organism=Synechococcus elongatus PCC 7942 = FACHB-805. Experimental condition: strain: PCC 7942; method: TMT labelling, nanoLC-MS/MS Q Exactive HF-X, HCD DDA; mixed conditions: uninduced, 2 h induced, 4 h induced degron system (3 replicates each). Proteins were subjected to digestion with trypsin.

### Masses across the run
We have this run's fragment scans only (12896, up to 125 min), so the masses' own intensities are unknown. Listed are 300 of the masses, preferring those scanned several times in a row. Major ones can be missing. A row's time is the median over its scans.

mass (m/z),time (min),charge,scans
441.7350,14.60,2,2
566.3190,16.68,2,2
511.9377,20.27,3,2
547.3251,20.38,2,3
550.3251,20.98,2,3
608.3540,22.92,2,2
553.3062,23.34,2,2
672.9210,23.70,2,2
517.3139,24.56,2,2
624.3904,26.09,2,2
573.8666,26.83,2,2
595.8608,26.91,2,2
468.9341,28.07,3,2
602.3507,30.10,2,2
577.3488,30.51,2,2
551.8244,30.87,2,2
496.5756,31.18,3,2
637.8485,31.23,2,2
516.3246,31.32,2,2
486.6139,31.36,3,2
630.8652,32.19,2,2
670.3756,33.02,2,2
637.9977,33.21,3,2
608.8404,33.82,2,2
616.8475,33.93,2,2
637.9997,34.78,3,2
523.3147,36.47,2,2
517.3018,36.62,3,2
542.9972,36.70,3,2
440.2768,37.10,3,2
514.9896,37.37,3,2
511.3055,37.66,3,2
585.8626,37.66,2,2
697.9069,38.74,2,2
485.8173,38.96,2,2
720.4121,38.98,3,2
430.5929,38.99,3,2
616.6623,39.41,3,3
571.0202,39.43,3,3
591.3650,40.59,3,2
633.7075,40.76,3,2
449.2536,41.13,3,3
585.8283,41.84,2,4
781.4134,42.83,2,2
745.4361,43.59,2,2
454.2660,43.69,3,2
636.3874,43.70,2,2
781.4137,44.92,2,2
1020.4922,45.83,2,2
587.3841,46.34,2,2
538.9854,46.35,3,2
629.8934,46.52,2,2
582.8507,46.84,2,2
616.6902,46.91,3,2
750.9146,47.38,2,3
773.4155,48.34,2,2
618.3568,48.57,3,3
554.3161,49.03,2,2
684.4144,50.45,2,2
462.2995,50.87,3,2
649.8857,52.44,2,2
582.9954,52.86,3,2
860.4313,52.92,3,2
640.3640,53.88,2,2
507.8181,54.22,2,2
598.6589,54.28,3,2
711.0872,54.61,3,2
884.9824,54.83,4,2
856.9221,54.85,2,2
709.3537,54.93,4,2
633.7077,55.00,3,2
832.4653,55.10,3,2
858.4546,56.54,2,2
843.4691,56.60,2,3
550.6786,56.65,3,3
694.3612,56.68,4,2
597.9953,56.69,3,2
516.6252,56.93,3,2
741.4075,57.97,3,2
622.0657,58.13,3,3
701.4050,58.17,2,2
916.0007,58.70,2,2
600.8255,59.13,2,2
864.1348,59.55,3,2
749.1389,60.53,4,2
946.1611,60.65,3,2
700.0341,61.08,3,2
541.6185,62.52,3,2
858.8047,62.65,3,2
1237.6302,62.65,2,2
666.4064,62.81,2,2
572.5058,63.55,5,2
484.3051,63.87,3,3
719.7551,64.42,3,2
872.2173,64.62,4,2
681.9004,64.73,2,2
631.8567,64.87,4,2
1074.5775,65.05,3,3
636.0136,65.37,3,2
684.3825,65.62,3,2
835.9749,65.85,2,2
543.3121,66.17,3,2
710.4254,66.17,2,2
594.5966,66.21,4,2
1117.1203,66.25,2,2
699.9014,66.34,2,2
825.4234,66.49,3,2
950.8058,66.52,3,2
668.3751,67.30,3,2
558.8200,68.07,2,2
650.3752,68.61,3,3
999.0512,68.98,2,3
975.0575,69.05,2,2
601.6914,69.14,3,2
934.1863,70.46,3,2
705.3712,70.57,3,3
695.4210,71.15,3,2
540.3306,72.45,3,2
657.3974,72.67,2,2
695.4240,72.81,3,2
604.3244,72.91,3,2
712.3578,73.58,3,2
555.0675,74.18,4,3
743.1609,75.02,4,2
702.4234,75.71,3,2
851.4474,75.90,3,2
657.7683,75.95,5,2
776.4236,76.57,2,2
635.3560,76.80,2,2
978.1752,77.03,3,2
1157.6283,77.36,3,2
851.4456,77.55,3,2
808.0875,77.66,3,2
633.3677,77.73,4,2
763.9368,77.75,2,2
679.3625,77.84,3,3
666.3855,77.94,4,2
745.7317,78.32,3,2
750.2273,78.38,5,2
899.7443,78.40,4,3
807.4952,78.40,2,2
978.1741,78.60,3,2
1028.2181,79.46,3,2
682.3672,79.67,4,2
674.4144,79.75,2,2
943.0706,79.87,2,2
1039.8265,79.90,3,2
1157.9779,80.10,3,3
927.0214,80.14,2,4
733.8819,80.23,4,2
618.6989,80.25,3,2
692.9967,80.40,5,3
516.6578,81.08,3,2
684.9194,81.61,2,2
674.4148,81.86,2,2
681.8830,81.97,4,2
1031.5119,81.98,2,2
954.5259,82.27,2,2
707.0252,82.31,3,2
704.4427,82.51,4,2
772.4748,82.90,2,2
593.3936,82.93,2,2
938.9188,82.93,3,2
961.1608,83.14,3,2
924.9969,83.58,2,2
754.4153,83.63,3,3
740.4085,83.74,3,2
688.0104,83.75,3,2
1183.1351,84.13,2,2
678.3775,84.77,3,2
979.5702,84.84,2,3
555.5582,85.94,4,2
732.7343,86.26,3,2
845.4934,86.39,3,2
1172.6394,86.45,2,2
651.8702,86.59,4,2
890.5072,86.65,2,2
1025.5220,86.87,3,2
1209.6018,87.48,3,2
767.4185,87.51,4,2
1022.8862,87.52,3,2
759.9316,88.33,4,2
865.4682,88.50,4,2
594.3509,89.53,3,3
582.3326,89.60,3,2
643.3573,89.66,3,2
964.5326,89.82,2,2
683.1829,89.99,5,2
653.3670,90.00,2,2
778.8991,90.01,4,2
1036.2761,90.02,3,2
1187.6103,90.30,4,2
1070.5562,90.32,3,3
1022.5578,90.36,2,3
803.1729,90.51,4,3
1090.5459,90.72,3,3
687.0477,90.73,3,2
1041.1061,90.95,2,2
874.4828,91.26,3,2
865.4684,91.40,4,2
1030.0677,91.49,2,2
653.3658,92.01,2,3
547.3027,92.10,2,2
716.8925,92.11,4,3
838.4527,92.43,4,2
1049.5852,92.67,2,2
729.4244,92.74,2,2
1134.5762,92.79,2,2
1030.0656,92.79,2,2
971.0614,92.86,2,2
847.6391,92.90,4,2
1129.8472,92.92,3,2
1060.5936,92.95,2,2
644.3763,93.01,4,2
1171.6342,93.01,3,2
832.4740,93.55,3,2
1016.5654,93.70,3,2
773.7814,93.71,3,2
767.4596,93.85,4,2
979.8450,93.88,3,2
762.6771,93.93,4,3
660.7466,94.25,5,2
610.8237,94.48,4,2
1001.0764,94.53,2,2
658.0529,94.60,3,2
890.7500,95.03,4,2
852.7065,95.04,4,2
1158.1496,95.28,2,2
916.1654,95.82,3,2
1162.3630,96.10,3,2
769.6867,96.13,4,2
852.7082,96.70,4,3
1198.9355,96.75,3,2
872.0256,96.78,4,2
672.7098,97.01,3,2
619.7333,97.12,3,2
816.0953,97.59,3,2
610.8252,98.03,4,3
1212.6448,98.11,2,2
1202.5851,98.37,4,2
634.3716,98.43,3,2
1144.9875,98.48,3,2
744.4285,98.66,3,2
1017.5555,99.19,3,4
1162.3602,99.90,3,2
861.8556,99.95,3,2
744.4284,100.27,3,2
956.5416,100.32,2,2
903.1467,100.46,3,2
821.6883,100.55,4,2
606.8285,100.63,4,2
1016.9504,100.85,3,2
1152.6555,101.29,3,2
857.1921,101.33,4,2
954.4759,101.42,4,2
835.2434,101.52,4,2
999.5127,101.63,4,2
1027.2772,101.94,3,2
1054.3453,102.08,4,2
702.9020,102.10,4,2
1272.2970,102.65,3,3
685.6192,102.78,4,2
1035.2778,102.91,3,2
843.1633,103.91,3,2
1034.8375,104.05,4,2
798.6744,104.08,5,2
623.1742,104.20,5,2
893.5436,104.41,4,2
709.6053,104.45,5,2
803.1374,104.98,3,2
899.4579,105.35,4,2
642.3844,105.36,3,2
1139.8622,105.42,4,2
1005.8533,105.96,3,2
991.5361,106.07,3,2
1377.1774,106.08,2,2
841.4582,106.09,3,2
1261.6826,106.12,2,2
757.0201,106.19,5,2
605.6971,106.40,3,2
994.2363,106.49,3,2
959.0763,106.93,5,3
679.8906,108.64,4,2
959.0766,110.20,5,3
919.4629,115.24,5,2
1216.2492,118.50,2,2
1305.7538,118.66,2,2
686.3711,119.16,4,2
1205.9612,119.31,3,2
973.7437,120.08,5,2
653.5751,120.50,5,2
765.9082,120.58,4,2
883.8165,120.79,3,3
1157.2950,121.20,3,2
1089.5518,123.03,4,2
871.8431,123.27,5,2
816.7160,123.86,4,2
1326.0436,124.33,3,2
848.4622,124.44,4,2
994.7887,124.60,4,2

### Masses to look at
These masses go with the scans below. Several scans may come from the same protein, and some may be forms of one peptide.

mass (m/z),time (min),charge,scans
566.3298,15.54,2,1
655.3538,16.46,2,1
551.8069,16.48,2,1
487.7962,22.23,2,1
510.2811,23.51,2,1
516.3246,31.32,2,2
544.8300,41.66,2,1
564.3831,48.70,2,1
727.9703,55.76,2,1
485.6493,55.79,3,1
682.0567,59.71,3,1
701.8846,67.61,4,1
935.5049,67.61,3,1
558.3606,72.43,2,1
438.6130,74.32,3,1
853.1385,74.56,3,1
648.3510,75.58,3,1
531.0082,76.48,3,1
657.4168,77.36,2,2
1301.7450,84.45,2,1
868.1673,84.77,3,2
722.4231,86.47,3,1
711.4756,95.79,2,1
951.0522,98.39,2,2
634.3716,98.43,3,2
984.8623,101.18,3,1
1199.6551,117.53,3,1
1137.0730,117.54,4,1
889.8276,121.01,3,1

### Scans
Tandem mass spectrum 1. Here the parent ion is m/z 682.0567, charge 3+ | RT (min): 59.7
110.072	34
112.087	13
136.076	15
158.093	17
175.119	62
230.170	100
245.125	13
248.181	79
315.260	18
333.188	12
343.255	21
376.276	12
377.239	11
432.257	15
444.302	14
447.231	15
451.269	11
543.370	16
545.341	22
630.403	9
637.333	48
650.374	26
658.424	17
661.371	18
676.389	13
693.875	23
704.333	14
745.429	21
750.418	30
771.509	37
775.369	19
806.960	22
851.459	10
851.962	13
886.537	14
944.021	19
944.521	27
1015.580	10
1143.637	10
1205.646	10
What each peak is: 175.119: y1; 333.188: y3; 432.257: y4; 545.341: y5; 658.424: y6; 771.509: y7; 886.537: y8; 1015.580: y9; 1143.637: y10; 650.374: y11^2+; 851.459: y15^2+; 343.255: b1; 444.302: b2; 543.370: b3; 630.403: b4; 745.429: b5; 451.269: b6^2+; 637.333: b9^2+; 693.875: b10^2+; 750.418: b11^2+; 806.960: b12^2+; 158.093: y1-17; 245.125: y2-17; 315.260: a1; 676.389: precursor-17^3+; 112.087: Imm-R-17; 230.170: intact tag; 851.962: y15^2+ isotope
Top candidate: (tmt)-LTVSDRQEDLILVASR (prob. 99%)
From: inositol-phosphate phosphatase (Synpcc7942_0173, Q31RW4)

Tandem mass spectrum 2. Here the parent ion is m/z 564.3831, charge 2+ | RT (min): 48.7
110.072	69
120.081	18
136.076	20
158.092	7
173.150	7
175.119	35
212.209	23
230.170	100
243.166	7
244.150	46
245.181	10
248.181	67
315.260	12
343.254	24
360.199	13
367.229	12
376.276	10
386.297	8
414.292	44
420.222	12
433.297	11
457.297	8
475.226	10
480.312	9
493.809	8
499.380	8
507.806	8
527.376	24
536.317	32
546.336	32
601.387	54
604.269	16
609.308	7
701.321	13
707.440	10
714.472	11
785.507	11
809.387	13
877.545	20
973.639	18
What each peak is: 376.276: y1; 433.297: y2; 601.387: y4; 714.472: y5; 785.507: y6; 343.254: b1; 414.292: b2; 527.376: b3; 315.260: a1; 386.297: a2; 499.380: a3; 230.170: intact tag
Top candidate: (tmt)-LALPAGK(tmt) (prob. 99%)
From: Large ribosomal subunit protein uL11 (rplK, Q31QK3)
Probably mixed in: (tmt)-HILNLGHGILPGTPEDNAR [z=4] - 175.119: y1; 360.199: y3; 475.226: y4; 480.312: b2; 604.269: y5; 701.321: y6; 707.440: b4; 877.545: b6

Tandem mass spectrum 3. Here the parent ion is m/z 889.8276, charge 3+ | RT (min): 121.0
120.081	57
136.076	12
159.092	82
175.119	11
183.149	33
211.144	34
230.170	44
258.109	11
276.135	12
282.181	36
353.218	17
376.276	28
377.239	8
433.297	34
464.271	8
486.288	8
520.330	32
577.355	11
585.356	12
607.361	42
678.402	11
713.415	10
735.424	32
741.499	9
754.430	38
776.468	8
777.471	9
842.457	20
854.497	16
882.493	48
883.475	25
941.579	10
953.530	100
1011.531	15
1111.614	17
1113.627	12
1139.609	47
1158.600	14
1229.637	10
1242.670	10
What each peak is: 175.119: y1; 741.499: y7; 941.579: y9; 1113.627: y11; 1242.670: y12; 486.288: b2; 585.356: b3; 713.415: b4; 842.457: b5; 230.170: intact tag
Top candidate: (tmt)-QQVQELTQQLEGDAEGLLGLLR (prob. 90%)
From: Uncharacterized protein (Synpcc7942_0293, Q31RJ4)

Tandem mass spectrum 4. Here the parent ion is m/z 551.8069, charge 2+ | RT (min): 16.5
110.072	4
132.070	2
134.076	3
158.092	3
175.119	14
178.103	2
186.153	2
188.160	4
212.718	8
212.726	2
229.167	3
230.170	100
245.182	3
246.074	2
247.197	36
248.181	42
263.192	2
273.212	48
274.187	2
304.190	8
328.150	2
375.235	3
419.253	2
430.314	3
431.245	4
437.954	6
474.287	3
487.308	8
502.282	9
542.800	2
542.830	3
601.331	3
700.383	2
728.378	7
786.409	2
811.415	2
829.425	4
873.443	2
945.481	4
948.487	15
What each peak is: 175.119: y1; 274.187: y2; 375.235: y3; 601.331: y5; 786.409: y7; 431.245: b2; 502.282: b3; 728.378: b5; 829.425: b6; 158.092: y1-17; 811.415: b6-18; 474.287: a3; 700.383: a5; 542.800: precursor-18^2+; 230.170: intact tag
Top candidate: (tmt)-SNAPETVR (prob. 99%)
From: Uncharacterized protein (Synpcc7942_0293, Q31RJ4)

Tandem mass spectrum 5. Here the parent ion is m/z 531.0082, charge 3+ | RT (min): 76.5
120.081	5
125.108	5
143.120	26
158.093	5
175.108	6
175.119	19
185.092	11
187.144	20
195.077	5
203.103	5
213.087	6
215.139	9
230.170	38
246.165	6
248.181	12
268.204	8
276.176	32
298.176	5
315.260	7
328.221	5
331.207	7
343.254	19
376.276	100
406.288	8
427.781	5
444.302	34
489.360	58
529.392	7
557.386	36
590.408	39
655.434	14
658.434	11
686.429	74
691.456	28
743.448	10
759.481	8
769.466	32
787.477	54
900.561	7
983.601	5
What each peak is: 376.276: y1; 489.360: y2; 590.408: y3; 691.456: y4; 343.254: b1; 444.302: b2; 557.386: b3; 686.429: b4; 787.477: b5; 900.561: b6; 769.466: b5-18; 983.601: b7-18; 315.260: a1; 529.392: a3; 658.434: a4; 759.481: a5; 175.108: internal TT-28; 185.092: internal TT-18; 187.144: internal TL-28; 203.103: internal TT; 215.139: internal TL; 230.170: intact tag
Top candidate: (tmt)-ITLETLTTIK(tmt) (prob. 99%)
From: Gamma-glutamyl phosphate reductase (proA, Q31KZ6)

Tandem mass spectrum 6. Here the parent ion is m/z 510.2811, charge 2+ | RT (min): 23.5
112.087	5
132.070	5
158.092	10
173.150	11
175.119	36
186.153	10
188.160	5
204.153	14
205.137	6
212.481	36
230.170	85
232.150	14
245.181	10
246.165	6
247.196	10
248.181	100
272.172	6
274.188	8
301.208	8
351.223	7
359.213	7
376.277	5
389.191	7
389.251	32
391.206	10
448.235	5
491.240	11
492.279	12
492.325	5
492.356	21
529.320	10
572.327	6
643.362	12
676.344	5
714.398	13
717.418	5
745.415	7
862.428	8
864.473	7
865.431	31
What each peak is: 175.119: y1; 448.235: y4; 676.344: y6; 572.327: b3; 643.362: b4; 714.398: b5; 158.092: y1-17; 112.087: Imm-R-17; 230.170: intact tag
Top candidate: (tmt)-NVEAAMR (prob. 90%)
From: Large ribosomal subunit protein uL11 (rplK, Q31QK3)

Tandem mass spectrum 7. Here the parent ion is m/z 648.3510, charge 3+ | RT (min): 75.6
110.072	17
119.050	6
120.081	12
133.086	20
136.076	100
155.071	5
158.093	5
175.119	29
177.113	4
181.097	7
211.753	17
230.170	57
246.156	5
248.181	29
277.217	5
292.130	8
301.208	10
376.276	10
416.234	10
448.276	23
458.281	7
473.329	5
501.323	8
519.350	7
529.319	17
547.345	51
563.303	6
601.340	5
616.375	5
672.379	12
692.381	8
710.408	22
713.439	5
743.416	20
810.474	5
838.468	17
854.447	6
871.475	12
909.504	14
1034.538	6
What each peak is: 175.119: y1; 246.156: y2; 601.340: y5; 672.379: y6; 743.416: y7; 871.475: y8; 1034.538: y9; 301.208: b1; 448.276: b2; 547.345: b3; 710.408: b4; 838.468: b5; 909.504: b6; 158.093: y1-17; 854.447: y8-17; 519.350: a3; 810.474: a5; 292.130: internal YQ; 120.081: Imm-F; 136.076: Imm-Y; 230.170: intact tag
Top candidate: (tmt)-AFVYQAYQAANQLAR (prob. 99%)
From: Gamma-glutamyl phosphate reductase (proA, Q31KZ6)

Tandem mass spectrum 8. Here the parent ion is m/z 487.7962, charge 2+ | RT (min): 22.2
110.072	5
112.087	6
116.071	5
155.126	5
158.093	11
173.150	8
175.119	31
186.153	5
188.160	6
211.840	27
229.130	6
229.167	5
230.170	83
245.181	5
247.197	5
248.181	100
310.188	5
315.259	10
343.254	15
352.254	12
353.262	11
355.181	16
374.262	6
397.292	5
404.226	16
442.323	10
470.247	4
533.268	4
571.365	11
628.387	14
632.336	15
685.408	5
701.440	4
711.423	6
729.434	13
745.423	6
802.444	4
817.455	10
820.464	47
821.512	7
What each peak is: 175.119: y1; 404.226: y4; 533.268: y5; 632.336: y6; 343.254: b1; 442.323: b2; 571.365: b3; 628.387: b4; 729.434: b5; 158.093: y1-17; 229.130: y2-17; 711.423: b5-18; 315.259: a1; 701.440: a5; 112.087: Imm-R-17; 230.170: intact tag
Top candidate: (tmt)-IVEGTAR (prob. 99%)
From: Large ribosomal subunit protein uL11 (rplK, Q31QK3)

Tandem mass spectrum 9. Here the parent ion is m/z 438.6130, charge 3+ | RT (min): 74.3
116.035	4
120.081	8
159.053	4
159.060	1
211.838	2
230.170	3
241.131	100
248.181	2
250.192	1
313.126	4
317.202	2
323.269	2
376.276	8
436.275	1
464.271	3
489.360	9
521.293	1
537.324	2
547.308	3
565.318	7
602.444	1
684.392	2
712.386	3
What each peak is: 376.276: y1; 489.360: y2; 602.444: y3; 317.202: b1; 464.271: b2; 565.318: b3; 712.386: b4; 547.308: b3-18; 436.275: a2; 537.324: a3; 684.392: a4; 120.081: Imm-F; 230.170: intact tag
Top candidate: (tmt)-SFTFILK(tmt) (prob. 99%)
From: Large ribosomal subunit protein uL11 (rplK, Q31QK3)

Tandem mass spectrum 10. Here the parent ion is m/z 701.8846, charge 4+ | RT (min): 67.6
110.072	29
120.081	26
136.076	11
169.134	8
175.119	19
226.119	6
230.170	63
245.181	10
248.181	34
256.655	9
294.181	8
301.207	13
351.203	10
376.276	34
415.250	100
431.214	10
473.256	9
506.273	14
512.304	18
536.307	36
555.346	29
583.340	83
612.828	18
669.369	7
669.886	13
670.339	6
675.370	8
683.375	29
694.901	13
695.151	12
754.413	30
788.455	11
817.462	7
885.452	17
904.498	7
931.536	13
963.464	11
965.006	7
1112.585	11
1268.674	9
What each peak is: 376.276: y1; 536.307: y2; 683.375: y3; 754.413: y4; 885.452: y5; 1112.585: y7; 1268.674: y9; 965.006: y16^2+; 301.207: b1; 415.250: b2; 512.304: b3; 583.340: b4; 555.346: a4; 226.119: internal GPA; 294.181: internal PPV; 351.203: internal PPVG; 110.072: Imm-H; 120.081: Imm-F; 230.170: intact tag
Top candidate: (tmt)-ANPAPPVGPALGQHGVNIMAFC(cam)K(tmt) (prob. 99%)
From: Large ribosomal subunit protein uL11 (rplK, Q31QK3)

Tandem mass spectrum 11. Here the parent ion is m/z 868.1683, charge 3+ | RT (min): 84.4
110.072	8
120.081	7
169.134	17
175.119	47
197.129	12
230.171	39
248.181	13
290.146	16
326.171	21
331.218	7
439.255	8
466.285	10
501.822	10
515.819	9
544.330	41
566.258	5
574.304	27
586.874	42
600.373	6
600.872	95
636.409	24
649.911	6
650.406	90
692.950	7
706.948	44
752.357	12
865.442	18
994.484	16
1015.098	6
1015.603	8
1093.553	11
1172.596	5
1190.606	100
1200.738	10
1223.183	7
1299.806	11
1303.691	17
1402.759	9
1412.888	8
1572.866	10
What each peak is: 175.119: y1; 290.146: y2; 566.258: y4; 752.357: y6; 865.442: y7; 994.484: y8; 1093.553: y9; 1190.606: y10; 1303.691: y11; 1402.759: y12; 1572.866: y14; 1015.098: y16^2+; 331.218: b1; 574.304: b3; 466.285: b4^2+; 515.819: b5^2+; 544.330: b6^2+; 1200.738: b7; 600.872: b7^2+; 1299.806: b8; 650.406: b8^2+; 1412.888: b9; 706.948: b9^2+; 1172.596: y10-18; 169.134: internal PV-28; 197.129: internal PV; 326.171: internal PVE; 439.255: internal IPVE; 120.081: Imm-F; 230.171: intact tag; 1015.603: y16^2+ isotope
Top candidate: (tmt)-TQDK(tmt)VGLVIPVEISVFEDR (prob. 99%)
From: Large ribosomal subunit protein uL11 (rplK, Q31QK3)

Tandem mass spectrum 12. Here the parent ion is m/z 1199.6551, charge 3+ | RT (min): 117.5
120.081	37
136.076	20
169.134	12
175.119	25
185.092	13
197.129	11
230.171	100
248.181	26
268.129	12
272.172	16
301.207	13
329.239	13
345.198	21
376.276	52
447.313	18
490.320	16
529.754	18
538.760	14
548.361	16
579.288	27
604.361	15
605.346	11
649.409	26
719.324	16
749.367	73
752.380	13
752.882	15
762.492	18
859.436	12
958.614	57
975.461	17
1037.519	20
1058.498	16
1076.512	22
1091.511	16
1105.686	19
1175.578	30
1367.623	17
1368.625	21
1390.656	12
What each peak is: 376.276: y1; 447.313: y2; 548.361: y3; 649.409: y4; 762.492: y5; 958.614: y7; 1105.686: y8; 301.207: b1; 749.367: b5; 975.461: b7; 1076.512: b8; 1175.578: b9; 1058.498: b8-18; 169.134: internal PV-28; 197.129: internal PV; 120.081: Imm-F; 230.171: intact tag
Top candidate: (tmt)-AFGEDPETVSQLTTAFIAGAQQFPVLTTAK(tmt) (prob. 90%)
From: beta-N-acetylhexosaminidase (Synpcc7942_0354, Q31RD3)

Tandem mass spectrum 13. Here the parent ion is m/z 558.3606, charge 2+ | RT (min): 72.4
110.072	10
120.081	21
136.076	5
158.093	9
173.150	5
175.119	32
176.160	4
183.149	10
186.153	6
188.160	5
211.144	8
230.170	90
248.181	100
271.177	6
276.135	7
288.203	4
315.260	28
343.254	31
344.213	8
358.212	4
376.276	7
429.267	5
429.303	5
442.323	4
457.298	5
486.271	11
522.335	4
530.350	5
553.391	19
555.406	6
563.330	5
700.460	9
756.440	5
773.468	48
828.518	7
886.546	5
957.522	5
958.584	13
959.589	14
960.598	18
What each peak is: none
Top candidate: unassigned

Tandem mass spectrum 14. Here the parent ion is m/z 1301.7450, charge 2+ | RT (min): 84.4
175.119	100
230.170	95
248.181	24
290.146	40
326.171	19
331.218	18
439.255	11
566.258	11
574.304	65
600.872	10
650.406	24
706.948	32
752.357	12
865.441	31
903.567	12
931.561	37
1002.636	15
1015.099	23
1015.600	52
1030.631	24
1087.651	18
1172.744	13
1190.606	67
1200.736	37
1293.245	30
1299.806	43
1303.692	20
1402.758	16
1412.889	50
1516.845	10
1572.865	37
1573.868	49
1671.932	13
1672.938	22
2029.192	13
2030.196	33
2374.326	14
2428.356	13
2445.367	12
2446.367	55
The same neutral mass as scan 11, at another charge and at about the same time. Shared peaks include scan 11's y4, y6, y7, y10, y11, y12, y14 and y16^2+.
What each peak is: 175.119: y1; 290.146: y2; 566.258: y4; 752.357: y6; 865.441: y7; 1190.606: y10; 1303.692: y11; 1402.758: y12; 1572.865: y14; 1671.932: y15; 2029.192: y16; 1015.099: y16^2+; 331.218: b1; 574.304: b3; 931.561: b4; 1030.631: b5; 1087.651: b6; 1200.736: b7; 1299.806: b8; 1412.889: b9; 706.948: b9^2+; 2428.356: b18; 903.567: a4; 1002.636: a5; 1172.744: a7; 1293.245: precursor-17^2+; 326.171: internal PVE; 439.255: internal IPVE; 230.170: intact tag; 1015.600: y16^2+ isotope; 1573.868: y14 isotope; 1672.938: y15 isotope
Top candidate: (tmt)-TQDK(tmt)VGLVIPVEISVFEDR (prob. 99%)
From: Large ribosomal subunit protein uL11 (rplK, Q31QK3)

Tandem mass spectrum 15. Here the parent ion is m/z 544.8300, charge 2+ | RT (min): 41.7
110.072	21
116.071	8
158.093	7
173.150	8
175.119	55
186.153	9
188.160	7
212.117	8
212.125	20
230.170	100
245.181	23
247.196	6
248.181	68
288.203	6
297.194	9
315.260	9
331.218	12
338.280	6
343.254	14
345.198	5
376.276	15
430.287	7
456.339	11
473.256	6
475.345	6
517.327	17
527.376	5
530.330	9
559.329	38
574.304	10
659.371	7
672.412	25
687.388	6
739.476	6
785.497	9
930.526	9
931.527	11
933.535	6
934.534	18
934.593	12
What each peak is: 175.119: y1; 530.330: y4; 659.371: y5; 331.218: b1; 430.287: b2; 559.329: b3; 672.412: b4; 785.497: b5; 158.093: y1-17; 230.170: intact tag
Top candidate: (tmt)-TVEILER (prob. 99%)
From: Gamma-glutamyl phosphate reductase (proA, Q31KZ6)

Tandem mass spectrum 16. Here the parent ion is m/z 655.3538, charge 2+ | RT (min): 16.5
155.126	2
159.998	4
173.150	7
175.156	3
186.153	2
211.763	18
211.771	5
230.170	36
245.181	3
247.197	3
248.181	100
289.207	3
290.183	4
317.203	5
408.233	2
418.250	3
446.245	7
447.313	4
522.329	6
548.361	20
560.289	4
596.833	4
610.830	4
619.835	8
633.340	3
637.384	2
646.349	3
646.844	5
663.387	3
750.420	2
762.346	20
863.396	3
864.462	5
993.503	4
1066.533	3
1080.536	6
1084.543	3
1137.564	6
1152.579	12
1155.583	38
What each peak is: 447.313: y2; 548.361: y3; 663.387: y4; 750.420: y5; 864.462: y6; 993.503: y7; 317.203: b1; 446.245: b2; 560.289: b3; 762.346: b5; 863.396: b6; 610.830: b7^2+; 289.207: a1; 418.250: a2; 646.349: precursor-18^2+; 646.844: precursor-17^2+; 230.170: intact tag
Top candidate: (tmt)-SENSDTK(tmt)A (prob. 99%)
From: Uncharacterized protein (Synpcc7942_0293, Q31RJ4)

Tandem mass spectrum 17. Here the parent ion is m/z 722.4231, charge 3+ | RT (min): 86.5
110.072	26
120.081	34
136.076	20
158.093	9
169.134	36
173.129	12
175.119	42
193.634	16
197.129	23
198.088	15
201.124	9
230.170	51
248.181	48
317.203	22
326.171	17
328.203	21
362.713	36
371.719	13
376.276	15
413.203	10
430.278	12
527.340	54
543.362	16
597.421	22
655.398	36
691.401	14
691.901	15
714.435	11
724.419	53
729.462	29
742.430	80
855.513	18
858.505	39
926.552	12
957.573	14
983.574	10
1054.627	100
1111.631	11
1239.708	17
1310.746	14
What each peak is: 175.119: y1; 430.278: y4; 543.362: y5; 729.462: y7; 858.505: y8; 957.573: y9; 1054.627: y10; 1239.708: y12; 1310.746: y13; 317.203: b1; 527.340: b3; 655.398: b4; 742.430: b5; 855.513: b6; 926.552: b7; 983.574: b8; 1111.631: b9; 158.093: y1-17; 724.419: b5-18; 714.435: a5; 169.134: internal PV-28; 173.129: internal SI-28; 197.129: internal PV; 201.124: internal SI; 326.171: internal PVE; 413.203: internal PVES; 230.170: intact tag
Top candidate: (tmt)-SPLQSIAGQPVESVLAIAR (prob. 99%)
From: inositol-phosphate phosphatase (Synpcc7942_0173, Q31RW4)

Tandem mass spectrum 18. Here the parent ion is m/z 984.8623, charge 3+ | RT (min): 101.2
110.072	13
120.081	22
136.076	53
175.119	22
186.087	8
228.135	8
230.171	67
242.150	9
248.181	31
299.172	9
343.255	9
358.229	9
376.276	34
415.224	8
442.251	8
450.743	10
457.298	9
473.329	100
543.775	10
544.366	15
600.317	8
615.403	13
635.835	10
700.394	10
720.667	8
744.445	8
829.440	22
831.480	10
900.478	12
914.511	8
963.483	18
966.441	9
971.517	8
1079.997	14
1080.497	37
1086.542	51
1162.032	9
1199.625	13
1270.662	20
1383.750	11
What each peak is: 376.276: y1; 473.329: y2; 544.366: y3; 615.403: y4; 744.445: y5; 831.480: y6; 358.229: b1; 457.298: b2; 700.394: b4; 829.440: b5; 900.478: b6; 971.517: b7; 1086.542: b8; 1199.625: b9; 1270.662: b10; 1383.750: b11; 242.150: internal LQ; 120.081: Imm-F; 136.076: Imm-Y; 230.171: intact tag
Top candidate: (tmt)-QVGWEAADIALQFYTAQSEAAPK(tmt) (prob. 99%)
From: inositol-phosphate phosphatase (Synpcc7942_0173, Q31RW4)

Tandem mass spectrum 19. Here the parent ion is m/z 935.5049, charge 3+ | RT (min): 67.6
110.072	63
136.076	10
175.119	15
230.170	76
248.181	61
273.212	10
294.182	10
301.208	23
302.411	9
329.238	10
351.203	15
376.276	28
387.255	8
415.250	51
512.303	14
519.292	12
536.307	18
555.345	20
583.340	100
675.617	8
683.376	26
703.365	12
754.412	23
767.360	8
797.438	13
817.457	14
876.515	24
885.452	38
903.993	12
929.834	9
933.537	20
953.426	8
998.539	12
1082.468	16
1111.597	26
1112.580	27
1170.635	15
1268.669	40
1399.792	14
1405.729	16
Same neutral mass as scan 10, at another charge and at about the same time. The peaks in common include scan 10's b4, y1, y2, y3, y4, y5, y7 and y9.
What each peak is: 376.276: y1; 536.307: y2; 683.376: y3; 754.412: y4; 885.452: y5; 998.539: y6; 1112.580: y7; 1268.669: y9; 1405.729: y10; 703.365: y10^2+; 1111.597: y19^2+; 301.208: b1; 415.250: b2; 512.303: b3; 583.340: b4; 876.515: b7; 933.537: b8; 1399.792: b13; 797.438: b15^2+; 903.993: b17^2+; 273.212: a1; 387.255: a2; 555.345: a4; 929.834: precursor-17^3+; 294.182: internal PPV; 351.203: internal PPVG; 519.292: internal PAPPVG; 110.072: Imm-H; 230.170: intact tag
Top candidate: (tmt)-ANPAPPVGPALGQHGVNIMAFC(cam)K(tmt) (prob. 99%)
From: Large ribosomal subunit protein uL11 (rplK, Q31QK3)

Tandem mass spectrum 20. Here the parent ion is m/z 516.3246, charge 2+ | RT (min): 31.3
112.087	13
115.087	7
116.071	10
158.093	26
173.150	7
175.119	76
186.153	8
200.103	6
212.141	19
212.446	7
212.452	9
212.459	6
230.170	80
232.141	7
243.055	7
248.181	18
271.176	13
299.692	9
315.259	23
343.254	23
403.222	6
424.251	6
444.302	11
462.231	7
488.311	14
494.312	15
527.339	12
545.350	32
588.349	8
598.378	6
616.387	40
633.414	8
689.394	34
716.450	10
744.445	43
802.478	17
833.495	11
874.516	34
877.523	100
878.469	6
What each peak is: 175.119: y1; 588.349: y5; 689.394: y6; 343.254: b1; 444.302: b2; 545.350: b3; 616.387: b4; 744.445: b5; 158.093: y1-17; 271.176: y2-17; 527.339: b3-18; 598.378: b4-18; 315.259: a1; 716.450: a5; 200.103: internal AQ; 112.087: Imm-R-17; 230.170: intact tag
Top candidate: (tmt)-ITTAQLR (prob. 99%)
From: Large ribosomal subunit protein uL11 (rplK, Q31QK3)

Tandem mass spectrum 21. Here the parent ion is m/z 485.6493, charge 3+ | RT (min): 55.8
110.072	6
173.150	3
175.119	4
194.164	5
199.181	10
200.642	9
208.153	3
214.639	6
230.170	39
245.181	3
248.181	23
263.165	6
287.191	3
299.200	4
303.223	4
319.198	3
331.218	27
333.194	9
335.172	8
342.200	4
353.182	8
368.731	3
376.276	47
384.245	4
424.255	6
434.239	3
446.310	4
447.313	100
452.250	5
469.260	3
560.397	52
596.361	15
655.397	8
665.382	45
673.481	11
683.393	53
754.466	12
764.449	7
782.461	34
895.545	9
What each peak is: 376.276: y1; 447.313: y2; 560.397: y3; 673.481: y4; 331.218: b1; 596.361: b4; 683.393: b5; 782.461: b6; 895.545: b7; 665.382: b5-18; 764.449: b6-18; 303.223: a1; 655.397: a5; 754.466: a6; 353.182: internal PPAS; 452.250: internal PPASV; 230.170: intact tag
Top candidate: (tmt)-TPPASVLIAK(tmt) (prob. 99%)
From: Large ribosomal subunit protein uL11 (rplK, Q31QK3)

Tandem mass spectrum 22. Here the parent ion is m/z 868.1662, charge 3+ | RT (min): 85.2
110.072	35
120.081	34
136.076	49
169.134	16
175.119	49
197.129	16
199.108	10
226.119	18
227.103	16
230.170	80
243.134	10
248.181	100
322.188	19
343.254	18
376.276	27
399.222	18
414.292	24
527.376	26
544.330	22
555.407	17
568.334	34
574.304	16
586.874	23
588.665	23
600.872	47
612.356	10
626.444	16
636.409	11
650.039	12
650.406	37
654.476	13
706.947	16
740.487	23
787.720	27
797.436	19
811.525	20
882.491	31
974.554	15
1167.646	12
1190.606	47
Same neutral mass as scan 14, at another charge. Recurring here: that scan's b3, b9^2+, y1 and y10.
What each peak is: 175.119: y1; 1190.606: y10; 574.304: b3; 544.330: b6^2+; 600.872: b7^2+; 650.406: b8^2+; 706.947: b9^2+; 120.081: Imm-F; 230.170: intact tag
Top candidate: (tmt)-TQDK(tmt)VGLVIPVEISVFEDR (prob. 90%)
From: Large ribosomal subunit protein uL11 (rplK, Q31QK3)

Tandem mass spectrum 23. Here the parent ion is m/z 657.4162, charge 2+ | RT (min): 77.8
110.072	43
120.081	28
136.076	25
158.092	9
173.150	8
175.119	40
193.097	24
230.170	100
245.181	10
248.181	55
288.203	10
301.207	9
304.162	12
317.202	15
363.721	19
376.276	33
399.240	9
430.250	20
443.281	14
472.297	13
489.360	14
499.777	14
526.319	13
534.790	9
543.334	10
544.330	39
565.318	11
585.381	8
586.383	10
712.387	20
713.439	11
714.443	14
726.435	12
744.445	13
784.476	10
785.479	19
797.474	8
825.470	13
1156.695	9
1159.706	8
Same neutral mass as scan 9, in a different charge state, but 4 min later. Shared peaks include that scan's b1, b3, b4, y1 and y2.
What each peak is: 376.276: y1; 489.360: y2; 317.202: b1; 565.318: b3; 712.387: b4; 825.470: b5; 797.474: a5; 120.081: Imm-F; 230.170: intact tag
Top candidate: (tmt)-SFTFILK(tmt) (prob. 99%)
From: Large ribosomal subunit protein uL11 (rplK, Q31QK3)

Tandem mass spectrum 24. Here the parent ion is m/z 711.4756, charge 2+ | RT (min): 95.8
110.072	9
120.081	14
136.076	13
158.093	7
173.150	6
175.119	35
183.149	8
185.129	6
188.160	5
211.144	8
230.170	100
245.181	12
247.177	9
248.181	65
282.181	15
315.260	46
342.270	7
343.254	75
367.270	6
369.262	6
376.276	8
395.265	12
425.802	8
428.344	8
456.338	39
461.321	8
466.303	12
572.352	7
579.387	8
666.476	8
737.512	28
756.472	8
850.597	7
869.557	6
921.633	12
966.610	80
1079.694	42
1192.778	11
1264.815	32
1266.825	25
What each peak is: 175.119: y1; 572.352: y6; 756.472: y8; 869.557: y9; 966.610: y10; 1079.694: y11; 343.254: b1; 456.338: b2; 666.476: b4; 737.512: b5; 850.597: b6; 921.633: b7; 158.093: y1-17; 315.260: a1; 428.344: a2; 183.149: internal LP-28; 185.129: internal LA; 211.144: internal LP; 282.181: internal PLA; 395.265: internal LPLA; 466.303: internal PLAIA; 579.387: internal PLAIAL; 230.170: intact tag
Top candidate: (tmt)-ILPLAIALAAAR (prob. 99%)
From: Phosphoribosylglycinamide formyltransferase (purN, Q31PN1)

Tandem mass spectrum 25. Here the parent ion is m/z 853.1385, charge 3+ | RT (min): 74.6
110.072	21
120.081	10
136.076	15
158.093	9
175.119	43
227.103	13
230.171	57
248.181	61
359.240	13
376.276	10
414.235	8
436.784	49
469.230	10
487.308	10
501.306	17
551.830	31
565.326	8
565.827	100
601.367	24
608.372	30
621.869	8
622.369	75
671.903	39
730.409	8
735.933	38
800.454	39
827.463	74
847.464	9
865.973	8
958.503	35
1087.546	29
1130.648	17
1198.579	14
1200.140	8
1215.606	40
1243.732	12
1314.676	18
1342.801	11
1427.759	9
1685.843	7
What each peak is: 175.119: y1; 359.240: y3; 601.367: y5; 730.409: y6; 827.463: y7; 414.235: y7^2+; 958.503: y8; 1087.546: y9; 1215.606: y10; 1314.676: y11; 1427.759: y12; 1685.843: y14; 436.784: b4^2+; 501.306: b5^2+; 1130.648: b6; 565.827: b6^2+; 1243.732: b7; 622.369: b7^2+; 1342.801: b8; 671.903: b8^2+; 735.933: b9^2+; 800.454: b10^2+; 865.973: b11^2+; 158.093: y1-17; 1198.579: y10-17; 847.464: precursor-17^3+; 227.103: internal PE; 469.230: internal PELE; 230.171: intact tag
Top candidate: (tmt)-LK(tmt)GDEELVQEMPELELAR (prob. 99%)
From: Gamma-glutamyl phosphate reductase (proA, Q31KZ6)

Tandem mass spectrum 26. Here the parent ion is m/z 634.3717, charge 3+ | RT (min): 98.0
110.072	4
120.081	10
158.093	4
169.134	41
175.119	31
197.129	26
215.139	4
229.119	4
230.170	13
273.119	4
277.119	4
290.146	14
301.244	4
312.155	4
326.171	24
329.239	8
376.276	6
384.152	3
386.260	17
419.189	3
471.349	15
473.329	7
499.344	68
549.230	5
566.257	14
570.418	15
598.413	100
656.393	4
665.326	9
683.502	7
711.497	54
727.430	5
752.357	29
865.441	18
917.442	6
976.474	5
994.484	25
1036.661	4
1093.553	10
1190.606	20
Against scan 14, the neutral mass is about 701.38 Da lighter. Shared peaks include scan 14's y1, y2, y4, y6, y7 and y10. Moved by the same mass: that scan's b6 to 386.260 (b2 here), b7 to 499.344 (b3 here), b8 to 598.413 (b4 here), b9 to 711.497 (b5 here).
What each peak is: 175.119: y1; 290.146: y2; 419.189: y3; 566.257: y4; 665.326: y5; 752.357: y6; 865.441: y7; 994.484: y8; 1093.553: y9; 1190.606: y10; 329.239: b1; 386.260: b2; 499.344: b3; 598.413: b4; 711.497: b5; 1036.661: b8; 158.093: y1-17; 273.119: y2-17; 549.230: y4-17; 976.474: y8-18; 301.244: a1; 471.349: a3; 570.418: a4; 683.502: a5; 169.134: internal PV-28; 197.129: internal PV; 229.119: internal VE; 277.119: internal FE; 326.171: internal PVE; 120.081: Imm-F; 230.170: intact tag
Top candidate: (tmt)-VGLVIPVEISVFEDR (prob. 99%)
From: Large ribosomal subunit protein uL11 (rplK, Q31QK3)

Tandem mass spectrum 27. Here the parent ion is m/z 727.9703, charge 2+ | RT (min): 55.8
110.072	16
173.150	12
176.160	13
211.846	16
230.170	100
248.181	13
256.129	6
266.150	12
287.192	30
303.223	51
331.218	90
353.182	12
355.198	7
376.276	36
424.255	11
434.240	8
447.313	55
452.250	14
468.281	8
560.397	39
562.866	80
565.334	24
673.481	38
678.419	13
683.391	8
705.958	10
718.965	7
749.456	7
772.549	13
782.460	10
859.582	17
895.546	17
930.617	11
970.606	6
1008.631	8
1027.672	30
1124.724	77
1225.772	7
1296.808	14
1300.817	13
The same neutral mass as scan 21, in a different charge state and at about the same time. Shared peaks include that scan's b1, b5, b6, b7, y1, y2, y3 and y4.
What each peak is: 376.276: y1; 447.313: y2; 560.397: y3; 673.481: y4; 772.549: y5; 859.582: y6; 930.617: y7; 1027.672: y8; 1124.724: y9; 562.866: y9^2+; 331.218: b1; 683.391: b5; 782.460: b6; 895.546: b7; 1008.631: b8; 303.223: a1; 718.965: precursor-18^2+; 256.129: internal PAS; 266.150: internal PPA; 353.182: internal PPAS; 355.198: internal PASV; 452.250: internal PPASV; 468.281: internal PASVL; 565.334: internal PPASVL; 230.170: intact tag
Top candidate: (tmt)-TPPASVLIAK(tmt) (prob. 99%)
From: Large ribosomal subunit protein uL11 (rplK, Q31QK3)

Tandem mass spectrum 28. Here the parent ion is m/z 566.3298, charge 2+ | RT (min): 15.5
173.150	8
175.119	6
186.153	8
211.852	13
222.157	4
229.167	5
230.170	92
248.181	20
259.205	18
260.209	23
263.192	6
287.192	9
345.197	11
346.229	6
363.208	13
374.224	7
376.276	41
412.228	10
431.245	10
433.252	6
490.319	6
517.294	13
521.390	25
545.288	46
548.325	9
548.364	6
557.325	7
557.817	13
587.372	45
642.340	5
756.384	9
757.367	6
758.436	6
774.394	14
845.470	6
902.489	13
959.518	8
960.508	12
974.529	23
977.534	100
What each peak is: 376.276: y1; 490.319: y2; 587.372: y3; 758.436: y5; 845.470: y6; 287.192: b1; 374.224: b2; 431.245: b3; 545.288: b4; 642.340: b5; 756.384: b6; 346.229: a2; 517.294: a4; 557.325: precursor-18^2+; 557.817: precursor-17^2+; 230.170: intact tag
Top candidate: (tmt)-GSGNPNK(tmt) (prob. 99%)
From: Large ribosomal subunit protein uL11 (rplK, Q31QK3)

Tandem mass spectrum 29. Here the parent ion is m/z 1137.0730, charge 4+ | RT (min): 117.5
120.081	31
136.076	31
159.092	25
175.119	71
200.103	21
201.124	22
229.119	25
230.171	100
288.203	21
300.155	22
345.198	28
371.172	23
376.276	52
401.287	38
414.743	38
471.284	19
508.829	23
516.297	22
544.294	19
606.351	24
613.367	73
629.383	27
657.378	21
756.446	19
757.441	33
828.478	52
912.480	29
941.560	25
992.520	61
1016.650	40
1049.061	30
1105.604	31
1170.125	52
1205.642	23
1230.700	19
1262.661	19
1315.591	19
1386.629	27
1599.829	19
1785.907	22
What each peak is: 175.119: y1; 288.203: y2; 401.287: y3; 613.367: y5; 516.297: b3; 629.383: b4; 757.441: b5; 828.478: b6; 941.560: b7; 992.520: b17^2+; 1049.061: b18^2+; 1105.604: b19^2+; 1170.125: b20^2+; 1205.642: b21^2+; 1262.661: b22^2+; 912.480: y8-64; 1315.591: y11-64; 1386.629: y12-64; 200.103: internal QA; 201.124: internal ID-28; 229.119: internal ID; 300.155: internal AID; 230.171: intact tag
Top candidate: (tmt)-SQALQAIAQAIDSARDDILEANTLDLEAC(cam)QDSEM(ox)PDLLR (prob. 90%)
From: Gamma-glutamyl phosphate reductase (proA, Q31KZ6)

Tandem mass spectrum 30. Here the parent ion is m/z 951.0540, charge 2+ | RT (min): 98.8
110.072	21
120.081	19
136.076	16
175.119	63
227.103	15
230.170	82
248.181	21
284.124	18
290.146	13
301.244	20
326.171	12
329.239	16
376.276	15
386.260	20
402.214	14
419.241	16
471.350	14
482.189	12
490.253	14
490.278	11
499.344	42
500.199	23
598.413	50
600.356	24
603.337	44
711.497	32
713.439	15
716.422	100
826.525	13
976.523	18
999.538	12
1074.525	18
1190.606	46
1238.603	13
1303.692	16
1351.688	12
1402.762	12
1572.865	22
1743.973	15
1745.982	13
The same neutral mass as scan 26, in a different charge state. Shared peaks include scan 26's b1, b2, b3, b4, b5, y1, y2 and y10.
What each peak is: 175.119: y1; 290.146: y2; 1190.606: y10; 1303.692: y11; 1402.762: y12; 1572.865: y14; 329.239: b1; 386.260: b2; 499.344: b3; 598.413: b4; 711.497: b5; 301.244: a1; 471.350: a3; 326.171: internal PVE; 120.081: Imm-F; 230.170: intact tag
Top candidate: (tmt)-VGLVIPVEISVFEDR (prob. 99%)
From: Large ribosomal subunit protein uL11 (rplK, Q31QK3)
Probably mixed in: (tmt)-EMLLPADTDANVIMMGTGTGIAPFR [z=3] - 419.241: y3; 490.253: b2; 490.278: y4; 603.337: b3; 716.422: b4; 976.523: y10; 999.538: b7; 1238.603: y12; 1351.688: y13

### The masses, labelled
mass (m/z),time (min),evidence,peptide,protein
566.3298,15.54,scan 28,(tmt)-GSGNPNK(tmt),rplK
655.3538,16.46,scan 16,(tmt)-SENSDTK(tmt)A,Uncharacterized protein (Q31RJ4)
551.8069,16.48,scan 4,(tmt)-SNAPETVR,Uncharacterized protein (Q31RJ4)
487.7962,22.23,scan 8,(tmt)-IVEGTAR,rplK
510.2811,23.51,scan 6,(tmt)-NVEAAMR,rplK
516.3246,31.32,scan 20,(tmt)-ITTAQLR,rplK
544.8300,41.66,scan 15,(tmt)-TVEILER,proA
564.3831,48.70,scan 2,(tmt)-LALPAGK(tmt),rplK
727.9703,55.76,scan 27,(tmt)-TPPASVLIAK(tmt),rplK
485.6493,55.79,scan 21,(tmt)-TPPASVLIAK(tmt),rplK
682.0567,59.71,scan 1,(tmt)-LTVSDRQEDLILVASR,inositol-phosphate phosphatase (Q31RW4)
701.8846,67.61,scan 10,(tmt)-ANPAPPVGPALGQHGVNIMAFC(cam)K(tmt),rplK
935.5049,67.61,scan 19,(tmt)-ANPAPPVGPALGQHGVNIMAFC(cam)K(tmt),rplK
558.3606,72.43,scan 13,unknown,-
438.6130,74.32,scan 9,(tmt)-SFTFILK(tmt),rplK
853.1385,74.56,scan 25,(tmt)-LK(tmt)GDEELVQEMPELELAR,proA
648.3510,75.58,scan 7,(tmt)-AFVYQAYQAANQLAR,proA
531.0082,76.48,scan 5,(tmt)-ITLETLTTIK(tmt),proA
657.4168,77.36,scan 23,(tmt)-SFTFILK(tmt),rplK
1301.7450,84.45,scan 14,(tmt)-TQDK(tmt)VGLVIPVEISVFEDR,rplK
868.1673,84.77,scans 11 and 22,(tmt)-TQDK(tmt)VGLVIPVEISVFEDR,rplK
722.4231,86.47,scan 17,(tmt)-SPLQSIAGQPVESVLAIAR,inositol-phosphate phosphatase (Q31RW4)
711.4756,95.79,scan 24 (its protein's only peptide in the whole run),(tmt)-ILPLAIALAAAR,purN (rests on one peptide)
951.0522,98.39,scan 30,(tmt)-VGLVIPVEISVFEDR,rplK
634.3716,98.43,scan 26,(tmt)-VGLVIPVEISVFEDR,rplK
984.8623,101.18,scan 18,(tmt)-QVGWEAADIALQFYTAQSEAAPK(tmt),inositol-phosphate phosphatase (Q31RW4)
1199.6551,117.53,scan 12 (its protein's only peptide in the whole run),(tmt)-AFGEDPETVSQLTTAFIAGAQQFPVLTTAK(tmt),beta-N-acetylhexosaminidase (Q31RD3) (rests on one peptide)
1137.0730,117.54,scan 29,(tmt)-SQALQAIAQAIDSARDDILEANTLDLEAC(cam)QDSEM(ox)PDLLR,proA
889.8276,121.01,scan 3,(tmt)-QQVQELTQQLEGDAEGLLGLLR,Uncharacterized protein (Q31RJ4)

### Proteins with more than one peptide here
- Scans 1, 17 and 18: 3 peptides of inositol-phosphate phosphatase (Synpcc7942_0173, Q31RW4). These scans cover residues 2-43 and 162-177 of its 289 residues.
- Scans 2, 6, 8, 9, 10, 11, 14, 19, 20, 21, 22, 23, 26, 27, 28 and 30: 10 peptides of Large ribosomal subunit protein uL11 (rplK, Q31QK3). These scans cover residues 11-40, 46-81, 88-94, 100-106 and 120-133 of its 141 residues.
- Scans 3, 4 and 16: 3 peptides of Uncharacterized protein (Synpcc7942_0293, Q31RJ4). These scans cover residues 7-14, 22-43 and 105-112 of its 112 residues.
- Scans 5, 7, 15, 25 and 29: 5 peptides of Gamma-glutamyl phosphate reductase (proA, Q31KZ6). These scans cover residues 7-21, 28-66, 79-85, 288-305 and 397-406 of its 414 residues.